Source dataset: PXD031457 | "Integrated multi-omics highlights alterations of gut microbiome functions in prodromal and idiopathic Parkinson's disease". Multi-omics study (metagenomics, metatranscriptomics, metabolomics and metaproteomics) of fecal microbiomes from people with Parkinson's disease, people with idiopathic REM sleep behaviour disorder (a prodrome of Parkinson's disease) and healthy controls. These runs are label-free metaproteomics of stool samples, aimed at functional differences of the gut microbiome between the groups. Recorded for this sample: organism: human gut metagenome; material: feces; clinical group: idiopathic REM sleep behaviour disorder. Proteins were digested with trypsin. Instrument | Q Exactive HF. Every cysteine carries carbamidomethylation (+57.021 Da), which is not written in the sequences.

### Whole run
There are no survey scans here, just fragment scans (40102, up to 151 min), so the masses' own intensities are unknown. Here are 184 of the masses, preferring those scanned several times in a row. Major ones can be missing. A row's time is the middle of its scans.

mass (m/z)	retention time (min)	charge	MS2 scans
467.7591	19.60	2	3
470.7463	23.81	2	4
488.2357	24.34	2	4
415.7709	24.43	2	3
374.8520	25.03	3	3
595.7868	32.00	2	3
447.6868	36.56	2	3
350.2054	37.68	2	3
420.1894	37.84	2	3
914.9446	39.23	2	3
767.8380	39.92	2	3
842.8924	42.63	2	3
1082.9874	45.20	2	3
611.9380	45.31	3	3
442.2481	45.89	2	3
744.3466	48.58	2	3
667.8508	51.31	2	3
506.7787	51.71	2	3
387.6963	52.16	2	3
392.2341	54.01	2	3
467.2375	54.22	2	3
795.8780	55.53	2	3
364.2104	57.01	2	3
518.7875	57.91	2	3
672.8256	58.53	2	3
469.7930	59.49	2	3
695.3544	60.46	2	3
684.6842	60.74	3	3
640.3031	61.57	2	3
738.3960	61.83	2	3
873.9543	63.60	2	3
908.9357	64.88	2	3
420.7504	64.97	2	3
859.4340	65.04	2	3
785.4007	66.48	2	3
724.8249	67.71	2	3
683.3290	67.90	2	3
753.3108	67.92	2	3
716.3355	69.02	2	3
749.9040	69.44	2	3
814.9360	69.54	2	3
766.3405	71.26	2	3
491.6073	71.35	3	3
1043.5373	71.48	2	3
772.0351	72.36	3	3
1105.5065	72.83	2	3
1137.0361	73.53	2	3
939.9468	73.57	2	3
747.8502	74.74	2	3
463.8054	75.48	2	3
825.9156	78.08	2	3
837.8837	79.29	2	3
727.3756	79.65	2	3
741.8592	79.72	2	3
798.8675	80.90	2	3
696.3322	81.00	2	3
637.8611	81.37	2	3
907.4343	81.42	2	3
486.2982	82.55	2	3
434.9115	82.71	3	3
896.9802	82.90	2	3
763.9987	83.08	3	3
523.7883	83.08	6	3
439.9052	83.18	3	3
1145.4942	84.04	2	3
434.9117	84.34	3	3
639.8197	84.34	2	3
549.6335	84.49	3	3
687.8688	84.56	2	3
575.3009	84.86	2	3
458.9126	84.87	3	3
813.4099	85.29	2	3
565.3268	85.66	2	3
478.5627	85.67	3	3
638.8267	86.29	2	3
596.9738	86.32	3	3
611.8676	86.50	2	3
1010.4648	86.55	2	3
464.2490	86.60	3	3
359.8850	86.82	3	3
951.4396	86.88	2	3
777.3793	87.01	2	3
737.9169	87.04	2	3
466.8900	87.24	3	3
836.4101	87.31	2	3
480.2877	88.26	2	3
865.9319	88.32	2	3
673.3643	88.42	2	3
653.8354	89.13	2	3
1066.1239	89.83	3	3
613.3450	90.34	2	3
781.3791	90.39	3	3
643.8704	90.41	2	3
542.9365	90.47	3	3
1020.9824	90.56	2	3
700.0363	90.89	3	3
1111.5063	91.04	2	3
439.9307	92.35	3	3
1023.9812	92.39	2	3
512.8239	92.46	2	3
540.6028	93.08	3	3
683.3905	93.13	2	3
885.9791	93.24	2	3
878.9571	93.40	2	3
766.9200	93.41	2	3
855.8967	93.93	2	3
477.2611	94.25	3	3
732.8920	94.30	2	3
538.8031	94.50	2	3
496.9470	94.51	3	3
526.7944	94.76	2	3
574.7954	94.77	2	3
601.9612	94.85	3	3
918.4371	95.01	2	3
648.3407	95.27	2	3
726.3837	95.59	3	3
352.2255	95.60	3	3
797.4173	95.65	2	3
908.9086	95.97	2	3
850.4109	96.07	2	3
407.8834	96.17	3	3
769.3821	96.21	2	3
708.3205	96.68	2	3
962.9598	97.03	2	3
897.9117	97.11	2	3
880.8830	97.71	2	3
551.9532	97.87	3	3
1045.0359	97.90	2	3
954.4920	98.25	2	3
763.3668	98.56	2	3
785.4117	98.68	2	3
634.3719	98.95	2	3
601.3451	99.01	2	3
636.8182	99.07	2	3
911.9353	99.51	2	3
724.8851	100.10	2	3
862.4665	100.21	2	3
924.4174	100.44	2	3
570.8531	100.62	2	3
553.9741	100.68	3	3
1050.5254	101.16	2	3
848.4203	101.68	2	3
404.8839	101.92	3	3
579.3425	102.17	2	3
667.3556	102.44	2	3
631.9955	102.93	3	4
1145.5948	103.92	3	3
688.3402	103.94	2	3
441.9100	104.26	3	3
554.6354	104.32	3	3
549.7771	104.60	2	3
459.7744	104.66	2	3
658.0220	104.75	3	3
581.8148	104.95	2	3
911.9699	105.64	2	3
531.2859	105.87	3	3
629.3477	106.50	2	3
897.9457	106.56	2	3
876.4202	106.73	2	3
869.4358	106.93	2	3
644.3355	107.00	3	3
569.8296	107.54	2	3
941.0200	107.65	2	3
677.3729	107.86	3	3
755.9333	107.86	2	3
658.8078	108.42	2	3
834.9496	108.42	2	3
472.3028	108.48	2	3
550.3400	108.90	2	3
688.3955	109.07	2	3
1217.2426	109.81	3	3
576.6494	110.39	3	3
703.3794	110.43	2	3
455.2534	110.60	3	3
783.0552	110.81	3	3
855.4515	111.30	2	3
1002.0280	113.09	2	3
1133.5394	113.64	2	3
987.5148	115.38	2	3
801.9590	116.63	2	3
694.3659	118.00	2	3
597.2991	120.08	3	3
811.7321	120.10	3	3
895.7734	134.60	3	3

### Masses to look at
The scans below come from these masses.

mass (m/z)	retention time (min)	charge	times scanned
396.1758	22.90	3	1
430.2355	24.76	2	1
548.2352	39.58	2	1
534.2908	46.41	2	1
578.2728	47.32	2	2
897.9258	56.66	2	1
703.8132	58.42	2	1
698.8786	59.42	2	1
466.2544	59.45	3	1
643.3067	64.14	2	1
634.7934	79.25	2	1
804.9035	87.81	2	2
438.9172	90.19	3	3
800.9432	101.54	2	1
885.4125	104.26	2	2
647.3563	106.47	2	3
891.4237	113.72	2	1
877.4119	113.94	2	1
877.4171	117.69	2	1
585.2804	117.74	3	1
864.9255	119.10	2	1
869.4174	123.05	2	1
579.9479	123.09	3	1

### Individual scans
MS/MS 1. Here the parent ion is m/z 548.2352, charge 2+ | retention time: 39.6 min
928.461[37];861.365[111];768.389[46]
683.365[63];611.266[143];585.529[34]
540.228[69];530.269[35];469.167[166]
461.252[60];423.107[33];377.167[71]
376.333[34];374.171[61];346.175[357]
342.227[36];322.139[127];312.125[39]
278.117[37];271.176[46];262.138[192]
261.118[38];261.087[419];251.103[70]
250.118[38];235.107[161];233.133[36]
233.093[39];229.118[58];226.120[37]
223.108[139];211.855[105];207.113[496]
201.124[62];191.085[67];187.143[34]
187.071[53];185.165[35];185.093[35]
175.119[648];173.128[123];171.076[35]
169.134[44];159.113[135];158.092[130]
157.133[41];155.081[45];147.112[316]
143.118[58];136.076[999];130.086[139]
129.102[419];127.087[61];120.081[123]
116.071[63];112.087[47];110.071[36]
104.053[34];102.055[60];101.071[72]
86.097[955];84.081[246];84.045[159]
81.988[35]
Rank 1: AYSYAYDDK
Match confidence: near certain, 99%
Peak identities: 84.081 is immonium K-NH3, 129.102 is y1-H2O, 130.086 is y1-NH3, 136.076 is immonium Y, 147.112 is y1, 207.113 is a2, 235.107 is b2, 262.138 is y2, 322.139 is b3, 377.167 is y3, 540.228 is y4, 611.266 is y5, 861.365 is y7

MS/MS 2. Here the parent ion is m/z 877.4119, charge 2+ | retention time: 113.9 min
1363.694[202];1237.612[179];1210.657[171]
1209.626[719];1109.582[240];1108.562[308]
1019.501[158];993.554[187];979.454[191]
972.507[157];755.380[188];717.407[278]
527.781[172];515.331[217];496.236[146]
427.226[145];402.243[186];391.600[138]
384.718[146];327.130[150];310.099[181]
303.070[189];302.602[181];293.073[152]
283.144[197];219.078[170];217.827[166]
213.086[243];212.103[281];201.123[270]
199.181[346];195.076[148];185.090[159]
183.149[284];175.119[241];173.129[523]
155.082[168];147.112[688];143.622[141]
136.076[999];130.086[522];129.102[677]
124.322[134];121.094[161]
Rank 1: NPDAM[+15.9949]TDYLMAIVGAR
Match confidence: near certain, 99%
Peak identities: 136.076 is immonium Y, 175.119 is y1, 195.076 is b2-NH3, 212.103 is b2, 310.099 is b3-NH3, 327.130 is b3, 402.243 is y4, 515.331 is y5, 717.407 is y7, 993.554 is y9, 1209.626 is y11, 1363.694 is y13-CH4SO

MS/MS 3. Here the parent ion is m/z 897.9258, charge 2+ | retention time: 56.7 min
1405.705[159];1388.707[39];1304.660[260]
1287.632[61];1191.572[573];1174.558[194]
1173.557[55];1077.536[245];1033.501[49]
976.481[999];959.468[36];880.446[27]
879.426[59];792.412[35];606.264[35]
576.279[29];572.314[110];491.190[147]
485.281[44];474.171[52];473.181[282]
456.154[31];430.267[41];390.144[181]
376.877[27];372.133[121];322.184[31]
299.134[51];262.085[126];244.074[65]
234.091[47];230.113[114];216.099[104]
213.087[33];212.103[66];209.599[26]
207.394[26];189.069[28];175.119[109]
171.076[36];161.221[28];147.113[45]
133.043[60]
Rank 1: CTQTLNTPSGYSGGPVR
Match confidence: near certain, 99%
Peak identities: 133.043 is a1, 175.119 is y1, 212.103 is int. GGP, 216.099 is int. NT, 230.113 is int. TQ, 234.091 is a2, 244.074 is b2-H2O, 262.085 is b2, 299.134 is int. SGGP, 372.133 is b3-H2O, 390.144 is b3, 473.181 is b4-H2O, 485.281 is y5, 491.190 is b4, 572.314 is y6, 879.426 is y9, 976.481 is y10, 1077.536 is y11, 1173.557 is y12-H2O, 1191.572 is y12, 1287.632 is y13-NH3, 1304.660 is y13, 1405.705 is y14

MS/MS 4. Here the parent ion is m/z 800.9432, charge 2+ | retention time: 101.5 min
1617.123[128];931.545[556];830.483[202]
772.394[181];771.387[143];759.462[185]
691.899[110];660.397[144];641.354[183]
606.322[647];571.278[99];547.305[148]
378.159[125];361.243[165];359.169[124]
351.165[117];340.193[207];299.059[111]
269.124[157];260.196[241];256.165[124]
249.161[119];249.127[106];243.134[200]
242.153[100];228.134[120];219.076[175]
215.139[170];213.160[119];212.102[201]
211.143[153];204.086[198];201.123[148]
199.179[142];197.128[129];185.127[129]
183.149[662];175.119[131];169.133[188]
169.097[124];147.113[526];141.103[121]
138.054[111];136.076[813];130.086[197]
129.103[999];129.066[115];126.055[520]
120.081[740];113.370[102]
Rank 1: no peptide assigned

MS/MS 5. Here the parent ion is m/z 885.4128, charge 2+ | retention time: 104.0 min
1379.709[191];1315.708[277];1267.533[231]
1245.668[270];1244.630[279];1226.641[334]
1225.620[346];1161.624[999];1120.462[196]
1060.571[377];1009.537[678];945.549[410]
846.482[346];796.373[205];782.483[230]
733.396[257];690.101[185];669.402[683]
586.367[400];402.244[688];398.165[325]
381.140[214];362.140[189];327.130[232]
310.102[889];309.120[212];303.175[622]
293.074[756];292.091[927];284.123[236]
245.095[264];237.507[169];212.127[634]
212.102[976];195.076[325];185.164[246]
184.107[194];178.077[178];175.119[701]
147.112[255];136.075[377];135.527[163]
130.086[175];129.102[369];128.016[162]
Compared with scan 2, this peptide measures about 16.00 Da heavier. The peaks in common include scan 2's b2, b3, y1 and y4. Moved by the same mass: scan 2's y7 to 733.396, y9 to 1009.537, y11 to 1225.620.
Rank 1: NPDAM[+15.9949]TDYLM[+15.9949]AIVGAR
Match confidence: near certain, 99%
Peak identities: 136.075 is immonium Y, 175.119 is y1, 184.107 is a2, 195.076 is b2-NH3, 212.102 is b2, 284.123 is int. PDA, 303.175 is y3, 309.120 is b3-H2O, 310.102 is b3-NH3, 327.130 is b3, 381.140 is b4-NH3, 398.165 is b4, 402.244 is y4, 586.367 is y6, 669.402 is y7-CH4SO, 733.396 is y7, 782.483 is y8-CH4SO, 846.482 is y8, 945.549 is y9-CH4SO, 1009.537 is y9, 1060.571 is y10-CH4SO, 1120.462 is b10-CH4SO, 1161.624 is y11-CH4SO, 1225.620 is y11

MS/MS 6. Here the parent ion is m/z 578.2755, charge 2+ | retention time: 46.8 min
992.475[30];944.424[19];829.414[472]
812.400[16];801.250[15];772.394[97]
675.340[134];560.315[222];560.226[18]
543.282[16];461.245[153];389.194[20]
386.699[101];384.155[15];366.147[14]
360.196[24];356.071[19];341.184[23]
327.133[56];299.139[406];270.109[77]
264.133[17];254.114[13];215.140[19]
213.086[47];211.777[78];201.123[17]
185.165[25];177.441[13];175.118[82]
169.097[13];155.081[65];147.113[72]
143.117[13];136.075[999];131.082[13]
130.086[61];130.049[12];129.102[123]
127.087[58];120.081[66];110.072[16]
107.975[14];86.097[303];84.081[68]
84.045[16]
Rank 1: YYGPDVTNAR
Match confidence: near certain, 99%
Peak identities: 127.087 is int. GP-CO, 136.075 is immonium Y, 155.081 is int. GP, 175.118 is y1, 201.123 is int. VT, 213.086 is int. PD, 270.109 is int. GPD, 299.139 is a2, 327.133 is b2, 360.196 is y3, 366.147 is b3-H2O, 384.155 is b3, 386.699 is y7^2, 461.245 is y4, 543.282 is y5-NH3, 560.315 is y5, 675.340 is y6, 772.394 is y7, 829.414 is y8, 992.475 is y9

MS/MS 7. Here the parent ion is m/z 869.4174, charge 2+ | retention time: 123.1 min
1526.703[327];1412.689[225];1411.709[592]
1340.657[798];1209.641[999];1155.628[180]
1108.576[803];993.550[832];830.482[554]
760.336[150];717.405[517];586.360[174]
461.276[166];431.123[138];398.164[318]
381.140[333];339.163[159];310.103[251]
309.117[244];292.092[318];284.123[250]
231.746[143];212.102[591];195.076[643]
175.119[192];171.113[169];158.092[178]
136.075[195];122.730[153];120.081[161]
Relative to scan 2, this peptide measures about 15.99 Da lighter. Shared peaks include scan 2's b2, y1, y7, y9 and y11.
Rank 1: NPDAMTDYLMAIVGAR
Match confidence: near certain, 99%
Peak identities: 136.075 is immonium Y, 158.092 is y1-NH3, 175.119 is y1, 195.076 is b2-NH3, 212.102 is b2, 284.123 is int. PDA, 309.117 is b3-H2O, 310.103 is b3-NH3, 381.140 is b4-NH3, 398.164 is b4, 586.360 is y6, 717.405 is y7, 830.482 is y8, 993.550 is y9, 1108.576 is y10, 1209.641 is y11, 1340.657 is y12, 1411.709 is y13, 1526.703 is y14

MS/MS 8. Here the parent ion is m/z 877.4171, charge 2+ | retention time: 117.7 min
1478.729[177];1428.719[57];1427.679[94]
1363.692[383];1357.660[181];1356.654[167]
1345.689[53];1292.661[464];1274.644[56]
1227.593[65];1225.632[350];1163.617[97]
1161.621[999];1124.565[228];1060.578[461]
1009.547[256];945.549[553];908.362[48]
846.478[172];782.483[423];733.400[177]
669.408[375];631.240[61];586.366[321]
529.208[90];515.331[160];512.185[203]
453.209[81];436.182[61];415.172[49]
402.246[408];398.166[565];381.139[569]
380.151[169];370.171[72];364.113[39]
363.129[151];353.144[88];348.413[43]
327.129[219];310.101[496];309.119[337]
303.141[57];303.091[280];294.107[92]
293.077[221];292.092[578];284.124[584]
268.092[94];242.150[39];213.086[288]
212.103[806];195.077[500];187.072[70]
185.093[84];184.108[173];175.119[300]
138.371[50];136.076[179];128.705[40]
Same precursor as scan 2, but 4 min later. A modification may sit on another residue here, which would move the fragments between the two sites. The peaks in common include scan 2's b2, b3, y1, y4 and y5.
Rank 1: NPDAMTDYLM[+15.9949]AIVGAR
Match confidence: near certain, 99%
Peak identities: 136.076 is immonium Y, 175.119 is y1, 184.108 is a2, 185.093 is int. PD-CO, 187.072 is int. DA, 195.077 is b2-NH3, 212.103 is b2, 213.086 is int. PD, 284.124 is int. PDA, 309.119 is b3-H2O, 310.101 is b3-NH3, 327.129 is b3, 370.171 is a4, 380.151 is b4-H2O, 381.139 is b4-NH3, 398.166 is b4, 402.246 is y4, 512.185 is b5-NH3, 515.331 is y5, 529.208 is b5, 586.366 is y6, 631.240 is int. PDAMTD, 669.408 is y7-CH4SO, 733.400 is y7, 782.483 is y8-CH4SO, 846.478 is y8, 945.549 is y9-CH4SO, 1009.547 is y9, 1060.578 is y10-CH4SO, 1124.565 is y10, 1161.621 is y11-CH4SO, 1225.632 is y11, 1292.661 is y12-CH4SO, 1356.654 is y12, 1357.660 is y12 isotope, 1427.679 is y13, 1478.729 is y14-CH4SO

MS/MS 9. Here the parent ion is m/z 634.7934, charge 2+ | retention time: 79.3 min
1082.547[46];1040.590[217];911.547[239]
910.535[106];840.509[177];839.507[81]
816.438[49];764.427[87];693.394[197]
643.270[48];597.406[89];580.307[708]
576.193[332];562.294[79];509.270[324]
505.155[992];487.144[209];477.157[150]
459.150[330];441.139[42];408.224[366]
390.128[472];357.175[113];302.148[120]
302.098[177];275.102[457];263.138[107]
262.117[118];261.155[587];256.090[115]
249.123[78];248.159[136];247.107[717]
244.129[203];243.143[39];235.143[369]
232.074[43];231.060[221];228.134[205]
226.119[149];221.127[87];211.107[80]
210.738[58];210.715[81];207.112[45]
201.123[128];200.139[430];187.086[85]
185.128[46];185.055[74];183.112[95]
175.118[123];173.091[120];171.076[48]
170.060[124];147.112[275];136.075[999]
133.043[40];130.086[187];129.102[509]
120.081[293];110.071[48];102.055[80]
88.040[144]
Rank 1: [-17.0265]-QYDDAIATFNK
Match confidence: near certain, 99%
Peak identities: 88.040 is immonium D, 120.081 is immonium F, 129.102 is y1-H2O, 130.086 is y1-NH3, 136.075 is immonium Y, 147.112 is y1, 173.091 is int. AT, 185.128 is int. AI, 221.127 is int. TF-CO, 231.060 is int. DD, 243.143 is y2-H2O, 244.129 is y2-NH3, 247.107 is a2, 249.123 is int. TF, 261.155 is y2, 262.117 is int. FN, 275.102 is b2, 302.098 is int. DDA, 390.128 is b3, 408.224 is y3, 477.157 is a4, 487.144 is b4-H2O, 505.155 is b4, 509.270 is y4, 562.294 is y5-H2O, 576.193 is b5, 580.307 is y5, 693.394 is y6, 764.427 is y7

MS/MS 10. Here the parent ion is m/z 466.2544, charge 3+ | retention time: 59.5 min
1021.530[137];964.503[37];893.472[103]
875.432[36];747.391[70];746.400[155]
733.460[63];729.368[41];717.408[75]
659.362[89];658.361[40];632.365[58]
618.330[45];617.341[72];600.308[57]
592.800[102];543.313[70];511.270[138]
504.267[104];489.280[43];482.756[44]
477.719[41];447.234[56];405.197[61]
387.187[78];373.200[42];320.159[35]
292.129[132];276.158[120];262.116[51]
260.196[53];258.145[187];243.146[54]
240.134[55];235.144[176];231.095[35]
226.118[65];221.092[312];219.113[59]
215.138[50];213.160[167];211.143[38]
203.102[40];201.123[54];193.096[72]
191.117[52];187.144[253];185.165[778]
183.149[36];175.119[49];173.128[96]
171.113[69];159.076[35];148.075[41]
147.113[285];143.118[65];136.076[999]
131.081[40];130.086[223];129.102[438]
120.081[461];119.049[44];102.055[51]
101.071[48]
Rank 1: IVYGAFNKVEEK
Match confidence: near certain, 99%
Peak identities: 102.055 is immonium E, 120.081 is immonium F, 129.102 is y1-H2O, 130.086 is y1-NH3, 136.076 is immonium Y, 147.113 is y1, 185.165 is a2, 191.117 is int. AF-CO, 193.096 is int. YG-CO, 203.102 is y3^2, 213.160 is b2, 219.113 is int. AF, 221.092 is int. YG, 243.146 is int. NK, 258.145 is y2-H2O, 262.116 is int. FN, 276.158 is y2, 292.129 is int. YGA, 320.159 is int. VYG, 387.187 is y3-H2O, 405.197 is y3, 447.234 is y7^2, 482.756 is y8^2, 489.280 is int. FNKV, 504.267 is y4, 511.270 is y9^2, 592.800 is y10^2, 632.365 is y5, 729.368 is y6-NH3, 746.400 is y6, 747.391 is b7-H2O, 893.472 is b8, 964.503 is y8, 1021.530 is y9

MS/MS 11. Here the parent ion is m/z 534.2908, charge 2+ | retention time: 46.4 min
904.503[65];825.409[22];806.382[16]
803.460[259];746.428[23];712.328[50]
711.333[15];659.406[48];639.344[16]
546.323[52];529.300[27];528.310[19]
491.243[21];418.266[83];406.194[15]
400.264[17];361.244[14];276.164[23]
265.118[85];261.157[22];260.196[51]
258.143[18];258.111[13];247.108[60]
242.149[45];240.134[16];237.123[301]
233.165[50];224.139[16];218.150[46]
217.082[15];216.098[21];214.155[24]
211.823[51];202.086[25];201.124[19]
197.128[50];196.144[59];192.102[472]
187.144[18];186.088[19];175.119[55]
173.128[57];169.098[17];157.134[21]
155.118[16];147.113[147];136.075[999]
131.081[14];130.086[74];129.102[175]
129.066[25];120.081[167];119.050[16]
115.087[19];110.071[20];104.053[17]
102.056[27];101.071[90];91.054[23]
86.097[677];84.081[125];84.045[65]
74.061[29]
Rank 1: YTGSLQGTIK
Match confidence: near certain, 99%
Peak identities: 74.061 is immonium T, 84.045 is immonium Q-NH3, 84.081 is immonium K-NH3, 86.097 is immonium L/I, 101.071 is immonium Q, 129.102 is y1-H2O, 130.086 is y1-NH3, 136.075 is immonium Y, 147.113 is y1, 173.128 is int. SL-CO, 186.088 is int. QG, 201.124 is int. SL, 214.155 is int. LQ-CO, 237.123 is a2, 240.134 is int. GSL-H2O, 242.149 is int. LQ, 247.108 is b2-H2O, 258.143 is int. GSL, 260.196 is y2, 265.118 is b2, 361.244 is y3, 418.266 is y4, 528.310 is y5-H2O, 529.300 is y5-NH3, 546.323 is y5, 659.406 is y6, 803.460 is y8, 904.503 is y9

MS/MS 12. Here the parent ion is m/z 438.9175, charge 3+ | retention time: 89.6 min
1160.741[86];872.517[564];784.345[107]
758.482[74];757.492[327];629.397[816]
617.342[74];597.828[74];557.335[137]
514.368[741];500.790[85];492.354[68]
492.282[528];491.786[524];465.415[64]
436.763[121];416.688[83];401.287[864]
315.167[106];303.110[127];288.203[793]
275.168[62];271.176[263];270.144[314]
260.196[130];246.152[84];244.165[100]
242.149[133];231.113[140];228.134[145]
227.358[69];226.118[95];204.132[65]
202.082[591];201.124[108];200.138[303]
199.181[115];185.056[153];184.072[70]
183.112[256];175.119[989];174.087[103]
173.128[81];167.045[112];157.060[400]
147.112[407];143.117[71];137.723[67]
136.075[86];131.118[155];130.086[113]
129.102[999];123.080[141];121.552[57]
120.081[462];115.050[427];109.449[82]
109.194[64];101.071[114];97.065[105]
Rank 1: SNLQDKDLILR
Match confidence: near certain, 99%
Peak identities: 101.071 is immonium Q, 174.087 is a2, 175.119 is y1, 184.072 is b2-H2O, 185.056 is b2-NH3, 200.138 is int. NL-CO, 202.082 is b2, 228.134 is int. NL, 242.149 is int. LQ, 271.176 is y2-NH3, 288.203 is y2, 315.167 is b3, 401.287 is y3, 436.763 is y7^2, 491.786 is y8-H2O^2, 492.282 is y8-NH3^2, 500.790 is y8^2, 514.368 is y4, 557.335 is y9^2, 629.397 is y5, 757.492 is y6, 784.345 is b7-NH3, 872.517 is y7

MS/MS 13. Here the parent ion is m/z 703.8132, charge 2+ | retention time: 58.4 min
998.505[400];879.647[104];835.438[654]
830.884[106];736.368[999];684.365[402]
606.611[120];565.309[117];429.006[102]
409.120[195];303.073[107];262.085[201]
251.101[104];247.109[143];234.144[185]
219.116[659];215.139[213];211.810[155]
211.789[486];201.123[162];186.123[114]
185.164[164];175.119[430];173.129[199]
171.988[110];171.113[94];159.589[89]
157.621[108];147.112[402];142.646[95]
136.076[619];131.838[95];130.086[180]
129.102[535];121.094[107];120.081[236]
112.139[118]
Rank 1: M[+15.9949]NM[+15.9949]YVGNLNYR
Match confidence: near certain, 99%
Peak identities: 136.076 is immonium Y, 175.119 is y1, 262.085 is b2, 409.120 is b3, 565.309 is y4, 736.368 is y6, 835.438 is y7, 998.505 is y8

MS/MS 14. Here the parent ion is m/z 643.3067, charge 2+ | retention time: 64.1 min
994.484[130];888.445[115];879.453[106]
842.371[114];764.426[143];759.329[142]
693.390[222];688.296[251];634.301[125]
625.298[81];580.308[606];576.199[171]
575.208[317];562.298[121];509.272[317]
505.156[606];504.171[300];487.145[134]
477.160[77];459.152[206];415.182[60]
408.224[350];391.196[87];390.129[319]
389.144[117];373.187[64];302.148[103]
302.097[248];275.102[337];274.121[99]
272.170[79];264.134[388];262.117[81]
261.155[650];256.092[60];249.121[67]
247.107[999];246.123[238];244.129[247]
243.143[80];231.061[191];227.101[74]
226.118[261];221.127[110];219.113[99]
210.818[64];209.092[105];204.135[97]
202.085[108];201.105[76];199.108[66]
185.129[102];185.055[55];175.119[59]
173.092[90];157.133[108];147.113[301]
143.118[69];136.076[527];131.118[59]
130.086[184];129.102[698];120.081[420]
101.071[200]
Against scan 9, this peptide measures about 17.03 Da heavier. Recurring here: that scan's y1, y2, y3, y4, y5, y6 and y7.
Rank 1: QYDDAIATFNK
Match confidence: near certain, 99%
Peak identities: 101.071 is a1, 120.081 is immonium F, 129.102 is y1-H2O, 130.086 is y1-NH3, 136.076 is immonium Y, 147.113 is y1, 157.133 is int. AI-CO, 173.092 is int. AT, 185.129 is int. AI, 221.127 is int. TF-CO, 231.061 is int. DD, 243.143 is y2-H2O, 244.129 is y2-NH3, 249.121 is int. TF, 261.155 is y2, 262.117 is int. FN, 264.134 is a2, 274.121 is b2-H2O, 275.102 is b2-NH3, 302.097 is int. DDA, 389.144 is b3-H2O, 390.129 is b3-NH3, 391.196 is y3-NH3, 408.224 is y3, 415.182 is int. DDAI, 504.171 is b4-H2O, 505.156 is b4-NH3, 509.272 is y4, 562.298 is y5-H2O, 575.208 is b5-H2O, 576.199 is b5-NH3, 580.308 is y5, 634.301 is p-H2O^2, 688.296 is b6-H2O, 693.390 is y6, 759.329 is b7-H2O, 764.426 is y7, 879.453 is y8, 994.484 is y9

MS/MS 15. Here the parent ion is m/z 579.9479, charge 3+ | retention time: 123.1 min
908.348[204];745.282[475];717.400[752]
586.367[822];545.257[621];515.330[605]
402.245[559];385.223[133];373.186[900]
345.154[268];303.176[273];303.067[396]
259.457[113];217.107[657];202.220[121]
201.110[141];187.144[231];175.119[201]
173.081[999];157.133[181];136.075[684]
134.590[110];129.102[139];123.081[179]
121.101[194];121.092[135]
The same neutral mass as scan 7, in a different charge state and at about the same time. Shared peaks include scan 7's y1, y6 and y7.
Rank 1: NPDAMTDYLMAIVGAR
Match confidence: near certain, 99%
Peak identities: 136.075 is immonium Y, 175.119 is y1, 303.176 is y3, 385.223 is y4-NH3, 402.245 is y4, 515.330 is y5, 586.367 is y6, 717.400 is y7, 745.282 is b7, 908.348 is b8

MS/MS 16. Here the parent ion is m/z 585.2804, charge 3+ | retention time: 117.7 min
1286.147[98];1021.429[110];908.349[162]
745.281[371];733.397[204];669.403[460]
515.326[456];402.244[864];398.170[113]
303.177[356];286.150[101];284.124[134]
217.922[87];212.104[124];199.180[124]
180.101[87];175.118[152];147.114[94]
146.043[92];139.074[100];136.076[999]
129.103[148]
The same neutral mass as scan 8, in a different charge state and at about the same time. The peaks in common include scan 8's b2, b4, y1, y4, y5 and y7.
Rank 1: NPDAMTDYLM[+15.9949]AIVGAR
Match confidence: near certain, 98%
Peak identities: 136.076 is immonium Y, 175.118 is y1, 212.104 is b2, 284.124 is int. PDA, 286.150 is y3-NH3, 303.177 is y3, 398.170 is b4, 402.244 is y4, 515.326 is y5, 669.403 is y7-CH4SO, 733.397 is y7, 745.281 is b7, 908.349 is b8, 1021.429 is b9

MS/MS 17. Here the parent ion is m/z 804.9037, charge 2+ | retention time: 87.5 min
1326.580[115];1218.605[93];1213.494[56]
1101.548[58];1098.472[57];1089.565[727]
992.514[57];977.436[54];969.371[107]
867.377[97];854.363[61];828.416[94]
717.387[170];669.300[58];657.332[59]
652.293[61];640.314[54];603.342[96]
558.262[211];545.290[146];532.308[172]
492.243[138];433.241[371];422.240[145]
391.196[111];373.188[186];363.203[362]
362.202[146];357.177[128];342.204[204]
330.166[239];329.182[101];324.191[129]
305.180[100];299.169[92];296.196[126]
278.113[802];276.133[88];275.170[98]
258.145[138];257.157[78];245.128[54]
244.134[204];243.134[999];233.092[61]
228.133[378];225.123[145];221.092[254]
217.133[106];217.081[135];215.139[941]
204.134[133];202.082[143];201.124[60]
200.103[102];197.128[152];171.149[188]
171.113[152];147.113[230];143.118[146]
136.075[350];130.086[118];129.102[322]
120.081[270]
Rank 1: YGGLEPFQNAVAGTGK
Match confidence: near certain, 99%
Peak identities: 120.081 is immonium F, 129.102 is y1-H2O, 130.086 is y1-NH3, 136.075 is immonium Y, 147.113 is y1, 204.134 is y2, 221.092 is b2, 228.133 is int. GGL, 278.113 is b3, 299.169 is int. AVAG, 305.180 is y3, 329.182 is int. VAGT, 357.177 is int. GGLE, 362.202 is y4, 363.203 is a4, 373.188 is b4-H2O, 391.196 is b4, 433.241 is y5, 532.308 is y6, 545.290 is y11^2, 558.262 is int. PFQNA, 603.342 is y7, 657.332 is int. PFQNAV, 717.387 is y8, 828.416 is y9-NH3, 992.514 is y10, 1089.565 is y11, 1218.605 is y12

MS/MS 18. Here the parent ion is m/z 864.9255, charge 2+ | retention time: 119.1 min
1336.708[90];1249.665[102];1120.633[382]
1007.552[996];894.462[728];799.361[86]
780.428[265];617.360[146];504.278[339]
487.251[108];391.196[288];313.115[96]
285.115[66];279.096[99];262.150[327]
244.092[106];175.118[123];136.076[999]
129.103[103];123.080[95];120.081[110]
Rank 1: unidentified

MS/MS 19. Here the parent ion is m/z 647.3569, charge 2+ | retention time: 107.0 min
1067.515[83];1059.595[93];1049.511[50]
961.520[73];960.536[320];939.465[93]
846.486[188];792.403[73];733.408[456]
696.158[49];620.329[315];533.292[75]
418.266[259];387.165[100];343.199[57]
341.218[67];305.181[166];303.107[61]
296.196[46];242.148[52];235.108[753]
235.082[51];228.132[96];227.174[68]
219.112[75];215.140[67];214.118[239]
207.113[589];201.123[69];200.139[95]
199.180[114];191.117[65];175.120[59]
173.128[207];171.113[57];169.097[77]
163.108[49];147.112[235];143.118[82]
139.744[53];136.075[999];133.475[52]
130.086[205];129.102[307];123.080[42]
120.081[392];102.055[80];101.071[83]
Rank 1: YAVNLLSDLGTK
Match confidence: near certain, 99%
Peak identities: 129.102 is y1-H2O, 130.086 is y1-NH3, 136.075 is immonium Y, 143.118 is int. AV-CO, 147.112 is y1, 171.113 is int. AV, 173.128 is int. LS-CO, 199.180 is int. LL-CO, 200.139 is int. NL-CO, 201.123 is int. LS, 207.113 is a2, 214.118 is int. VN, 227.174 is int. LL, 228.132 is int. NL, 235.108 is b2, 305.181 is y3, 341.218 is int. NLL, 418.266 is y4, 533.292 is y5, 620.329 is y6, 733.408 is y7, 846.486 is y8, 960.536 is y9, 1059.595 is y10

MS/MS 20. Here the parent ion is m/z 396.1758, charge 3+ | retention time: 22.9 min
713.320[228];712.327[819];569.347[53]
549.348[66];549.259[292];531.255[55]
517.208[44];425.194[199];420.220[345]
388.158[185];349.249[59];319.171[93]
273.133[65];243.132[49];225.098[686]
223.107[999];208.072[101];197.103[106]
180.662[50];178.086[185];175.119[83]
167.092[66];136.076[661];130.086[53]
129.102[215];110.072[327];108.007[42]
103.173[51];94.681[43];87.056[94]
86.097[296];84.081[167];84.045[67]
Rank 1: SYSHYETGSR
Match confidence: near certain, 99%
Peak identities: 84.045 is immonium E-H2O, 110.072 is immonium H, 136.076 is immonium Y, 175.119 is y1, 197.103 is int. SH-CO, 223.107 is a2, 225.098 is int. SH, 319.171 is y3, 388.158 is int. YSH, 420.220 is y4, 425.194 is y7^2, 531.255 is y5-H2O, 549.259 is y5, 712.327 is y6

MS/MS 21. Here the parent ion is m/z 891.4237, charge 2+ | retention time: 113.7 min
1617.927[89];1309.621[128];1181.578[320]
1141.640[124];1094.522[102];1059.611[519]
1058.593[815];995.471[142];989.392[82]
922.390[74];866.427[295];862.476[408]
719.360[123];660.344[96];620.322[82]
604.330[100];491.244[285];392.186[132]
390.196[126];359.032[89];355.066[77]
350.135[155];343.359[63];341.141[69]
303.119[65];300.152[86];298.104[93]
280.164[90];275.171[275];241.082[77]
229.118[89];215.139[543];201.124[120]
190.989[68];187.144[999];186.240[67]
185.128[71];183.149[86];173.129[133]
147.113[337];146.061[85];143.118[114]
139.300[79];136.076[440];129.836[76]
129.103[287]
Rank 1: TLEEGASVEFDITDGAK
Match confidence: near certain, 99%
Peak identities: 129.103 is y1-H2O, 147.113 is y1, 187.144 is a2, 201.124 is y2-NH3, 215.139 is b2, 229.118 is int. VE, 275.171 is y3, 390.196 is y4, 491.244 is y5, 604.330 is y6, 719.360 is y7, 866.427 is y8, 995.471 is y9, 1094.522 is y10, 1181.578 is y11, 1309.621 is y13

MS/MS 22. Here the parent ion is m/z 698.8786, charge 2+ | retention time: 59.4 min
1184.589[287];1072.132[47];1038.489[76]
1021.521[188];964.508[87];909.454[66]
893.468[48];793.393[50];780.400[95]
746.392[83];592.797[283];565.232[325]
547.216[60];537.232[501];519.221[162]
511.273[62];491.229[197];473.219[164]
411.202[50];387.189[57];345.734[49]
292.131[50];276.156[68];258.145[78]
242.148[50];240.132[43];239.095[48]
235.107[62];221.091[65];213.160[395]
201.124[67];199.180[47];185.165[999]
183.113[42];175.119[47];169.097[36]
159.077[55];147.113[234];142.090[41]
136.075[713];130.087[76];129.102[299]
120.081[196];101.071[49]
Same neutral mass as scan 10, in a different charge state and at about the same time. The peaks in common include that scan's b2, y1, y2, y6, y8, y9, y9^2 and y10^2.
Rank 1: IVYGAFNKVEEK
Match confidence: near certain, 99%
Peak identities: 120.081 is immonium F, 129.102 is y1-H2O, 130.087 is y1-NH3, 136.075 is immonium Y, 147.113 is y1, 185.165 is a2, 213.160 is b2, 221.091 is int. YG, 258.145 is y2-H2O, 276.156 is y2, 387.189 is y3-H2O, 511.273 is y9^2, 592.797 is y10^2, 746.392 is y6, 893.468 is y7, 964.508 is y8, 1021.521 is y9, 1184.589 is y10

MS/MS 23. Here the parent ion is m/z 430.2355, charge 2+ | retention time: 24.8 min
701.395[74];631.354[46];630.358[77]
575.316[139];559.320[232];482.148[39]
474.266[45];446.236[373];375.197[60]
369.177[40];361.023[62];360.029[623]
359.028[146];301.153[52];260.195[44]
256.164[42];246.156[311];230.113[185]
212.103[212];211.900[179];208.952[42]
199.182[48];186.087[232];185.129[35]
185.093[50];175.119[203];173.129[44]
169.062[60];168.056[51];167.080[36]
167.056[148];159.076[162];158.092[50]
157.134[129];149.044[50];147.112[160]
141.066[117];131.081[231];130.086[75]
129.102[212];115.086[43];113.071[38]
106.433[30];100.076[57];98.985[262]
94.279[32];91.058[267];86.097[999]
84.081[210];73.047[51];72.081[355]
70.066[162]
Rank 1: ASAAIAEAR
Match confidence: near certain, 99%
Peak identities: 86.097 is immonium L/I, 131.081 is a2, 141.066 is b2-H2O, 157.134 is int. AI-CO, 158.092 is y1-NH3, 159.076 is b2, 175.119 is y1, 185.129 is int. AI, 212.103 is b3-H2O, 230.113 is b3, 246.156 is y2, 256.164 is int. AAI, 301.153 is b4, 375.197 is y3, 446.236 is y4, 559.320 is y5, 630.358 is y6, 701.395 is y7

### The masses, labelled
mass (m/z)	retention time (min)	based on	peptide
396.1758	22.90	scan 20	SYSHYETGSR
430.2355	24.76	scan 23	ASAAIAEAR
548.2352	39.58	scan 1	AYSYAYDDK
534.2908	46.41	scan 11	YTGSLQGTIK
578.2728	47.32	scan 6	YYGPDVTNAR
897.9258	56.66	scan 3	CTQTLNTPSGYSGGPVR
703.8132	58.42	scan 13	M[+15.9949]NM[+15.9949]YVGNLNYR
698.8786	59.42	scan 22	IVYGAFNKVEEK
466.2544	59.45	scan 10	IVYGAFNKVEEK
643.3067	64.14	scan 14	QYDDAIATFNK
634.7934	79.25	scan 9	[-17.0265]-QYDDAIATFNK
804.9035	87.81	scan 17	YGGLEPFQNAVAGTGK
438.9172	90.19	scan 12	SNLQDKDLILR
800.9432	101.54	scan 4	not assigned
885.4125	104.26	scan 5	NPDAM[+15.9949]TDYLM[+15.9949]AIVGAR
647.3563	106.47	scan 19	YAVNLLSDLGTK
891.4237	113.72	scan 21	TLEEGASVEFDITDGAK
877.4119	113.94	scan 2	NPDAM[+15.9949]TDYLMAIVGAR
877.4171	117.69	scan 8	NPDAMTDYLM[+15.9949]AIVGAR
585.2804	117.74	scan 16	NPDAMTDYLM[+15.9949]AIVGAR
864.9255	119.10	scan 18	not assigned
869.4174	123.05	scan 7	NPDAMTDYLMAIVGAR
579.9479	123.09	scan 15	NPDAMTDYLMAIVGAR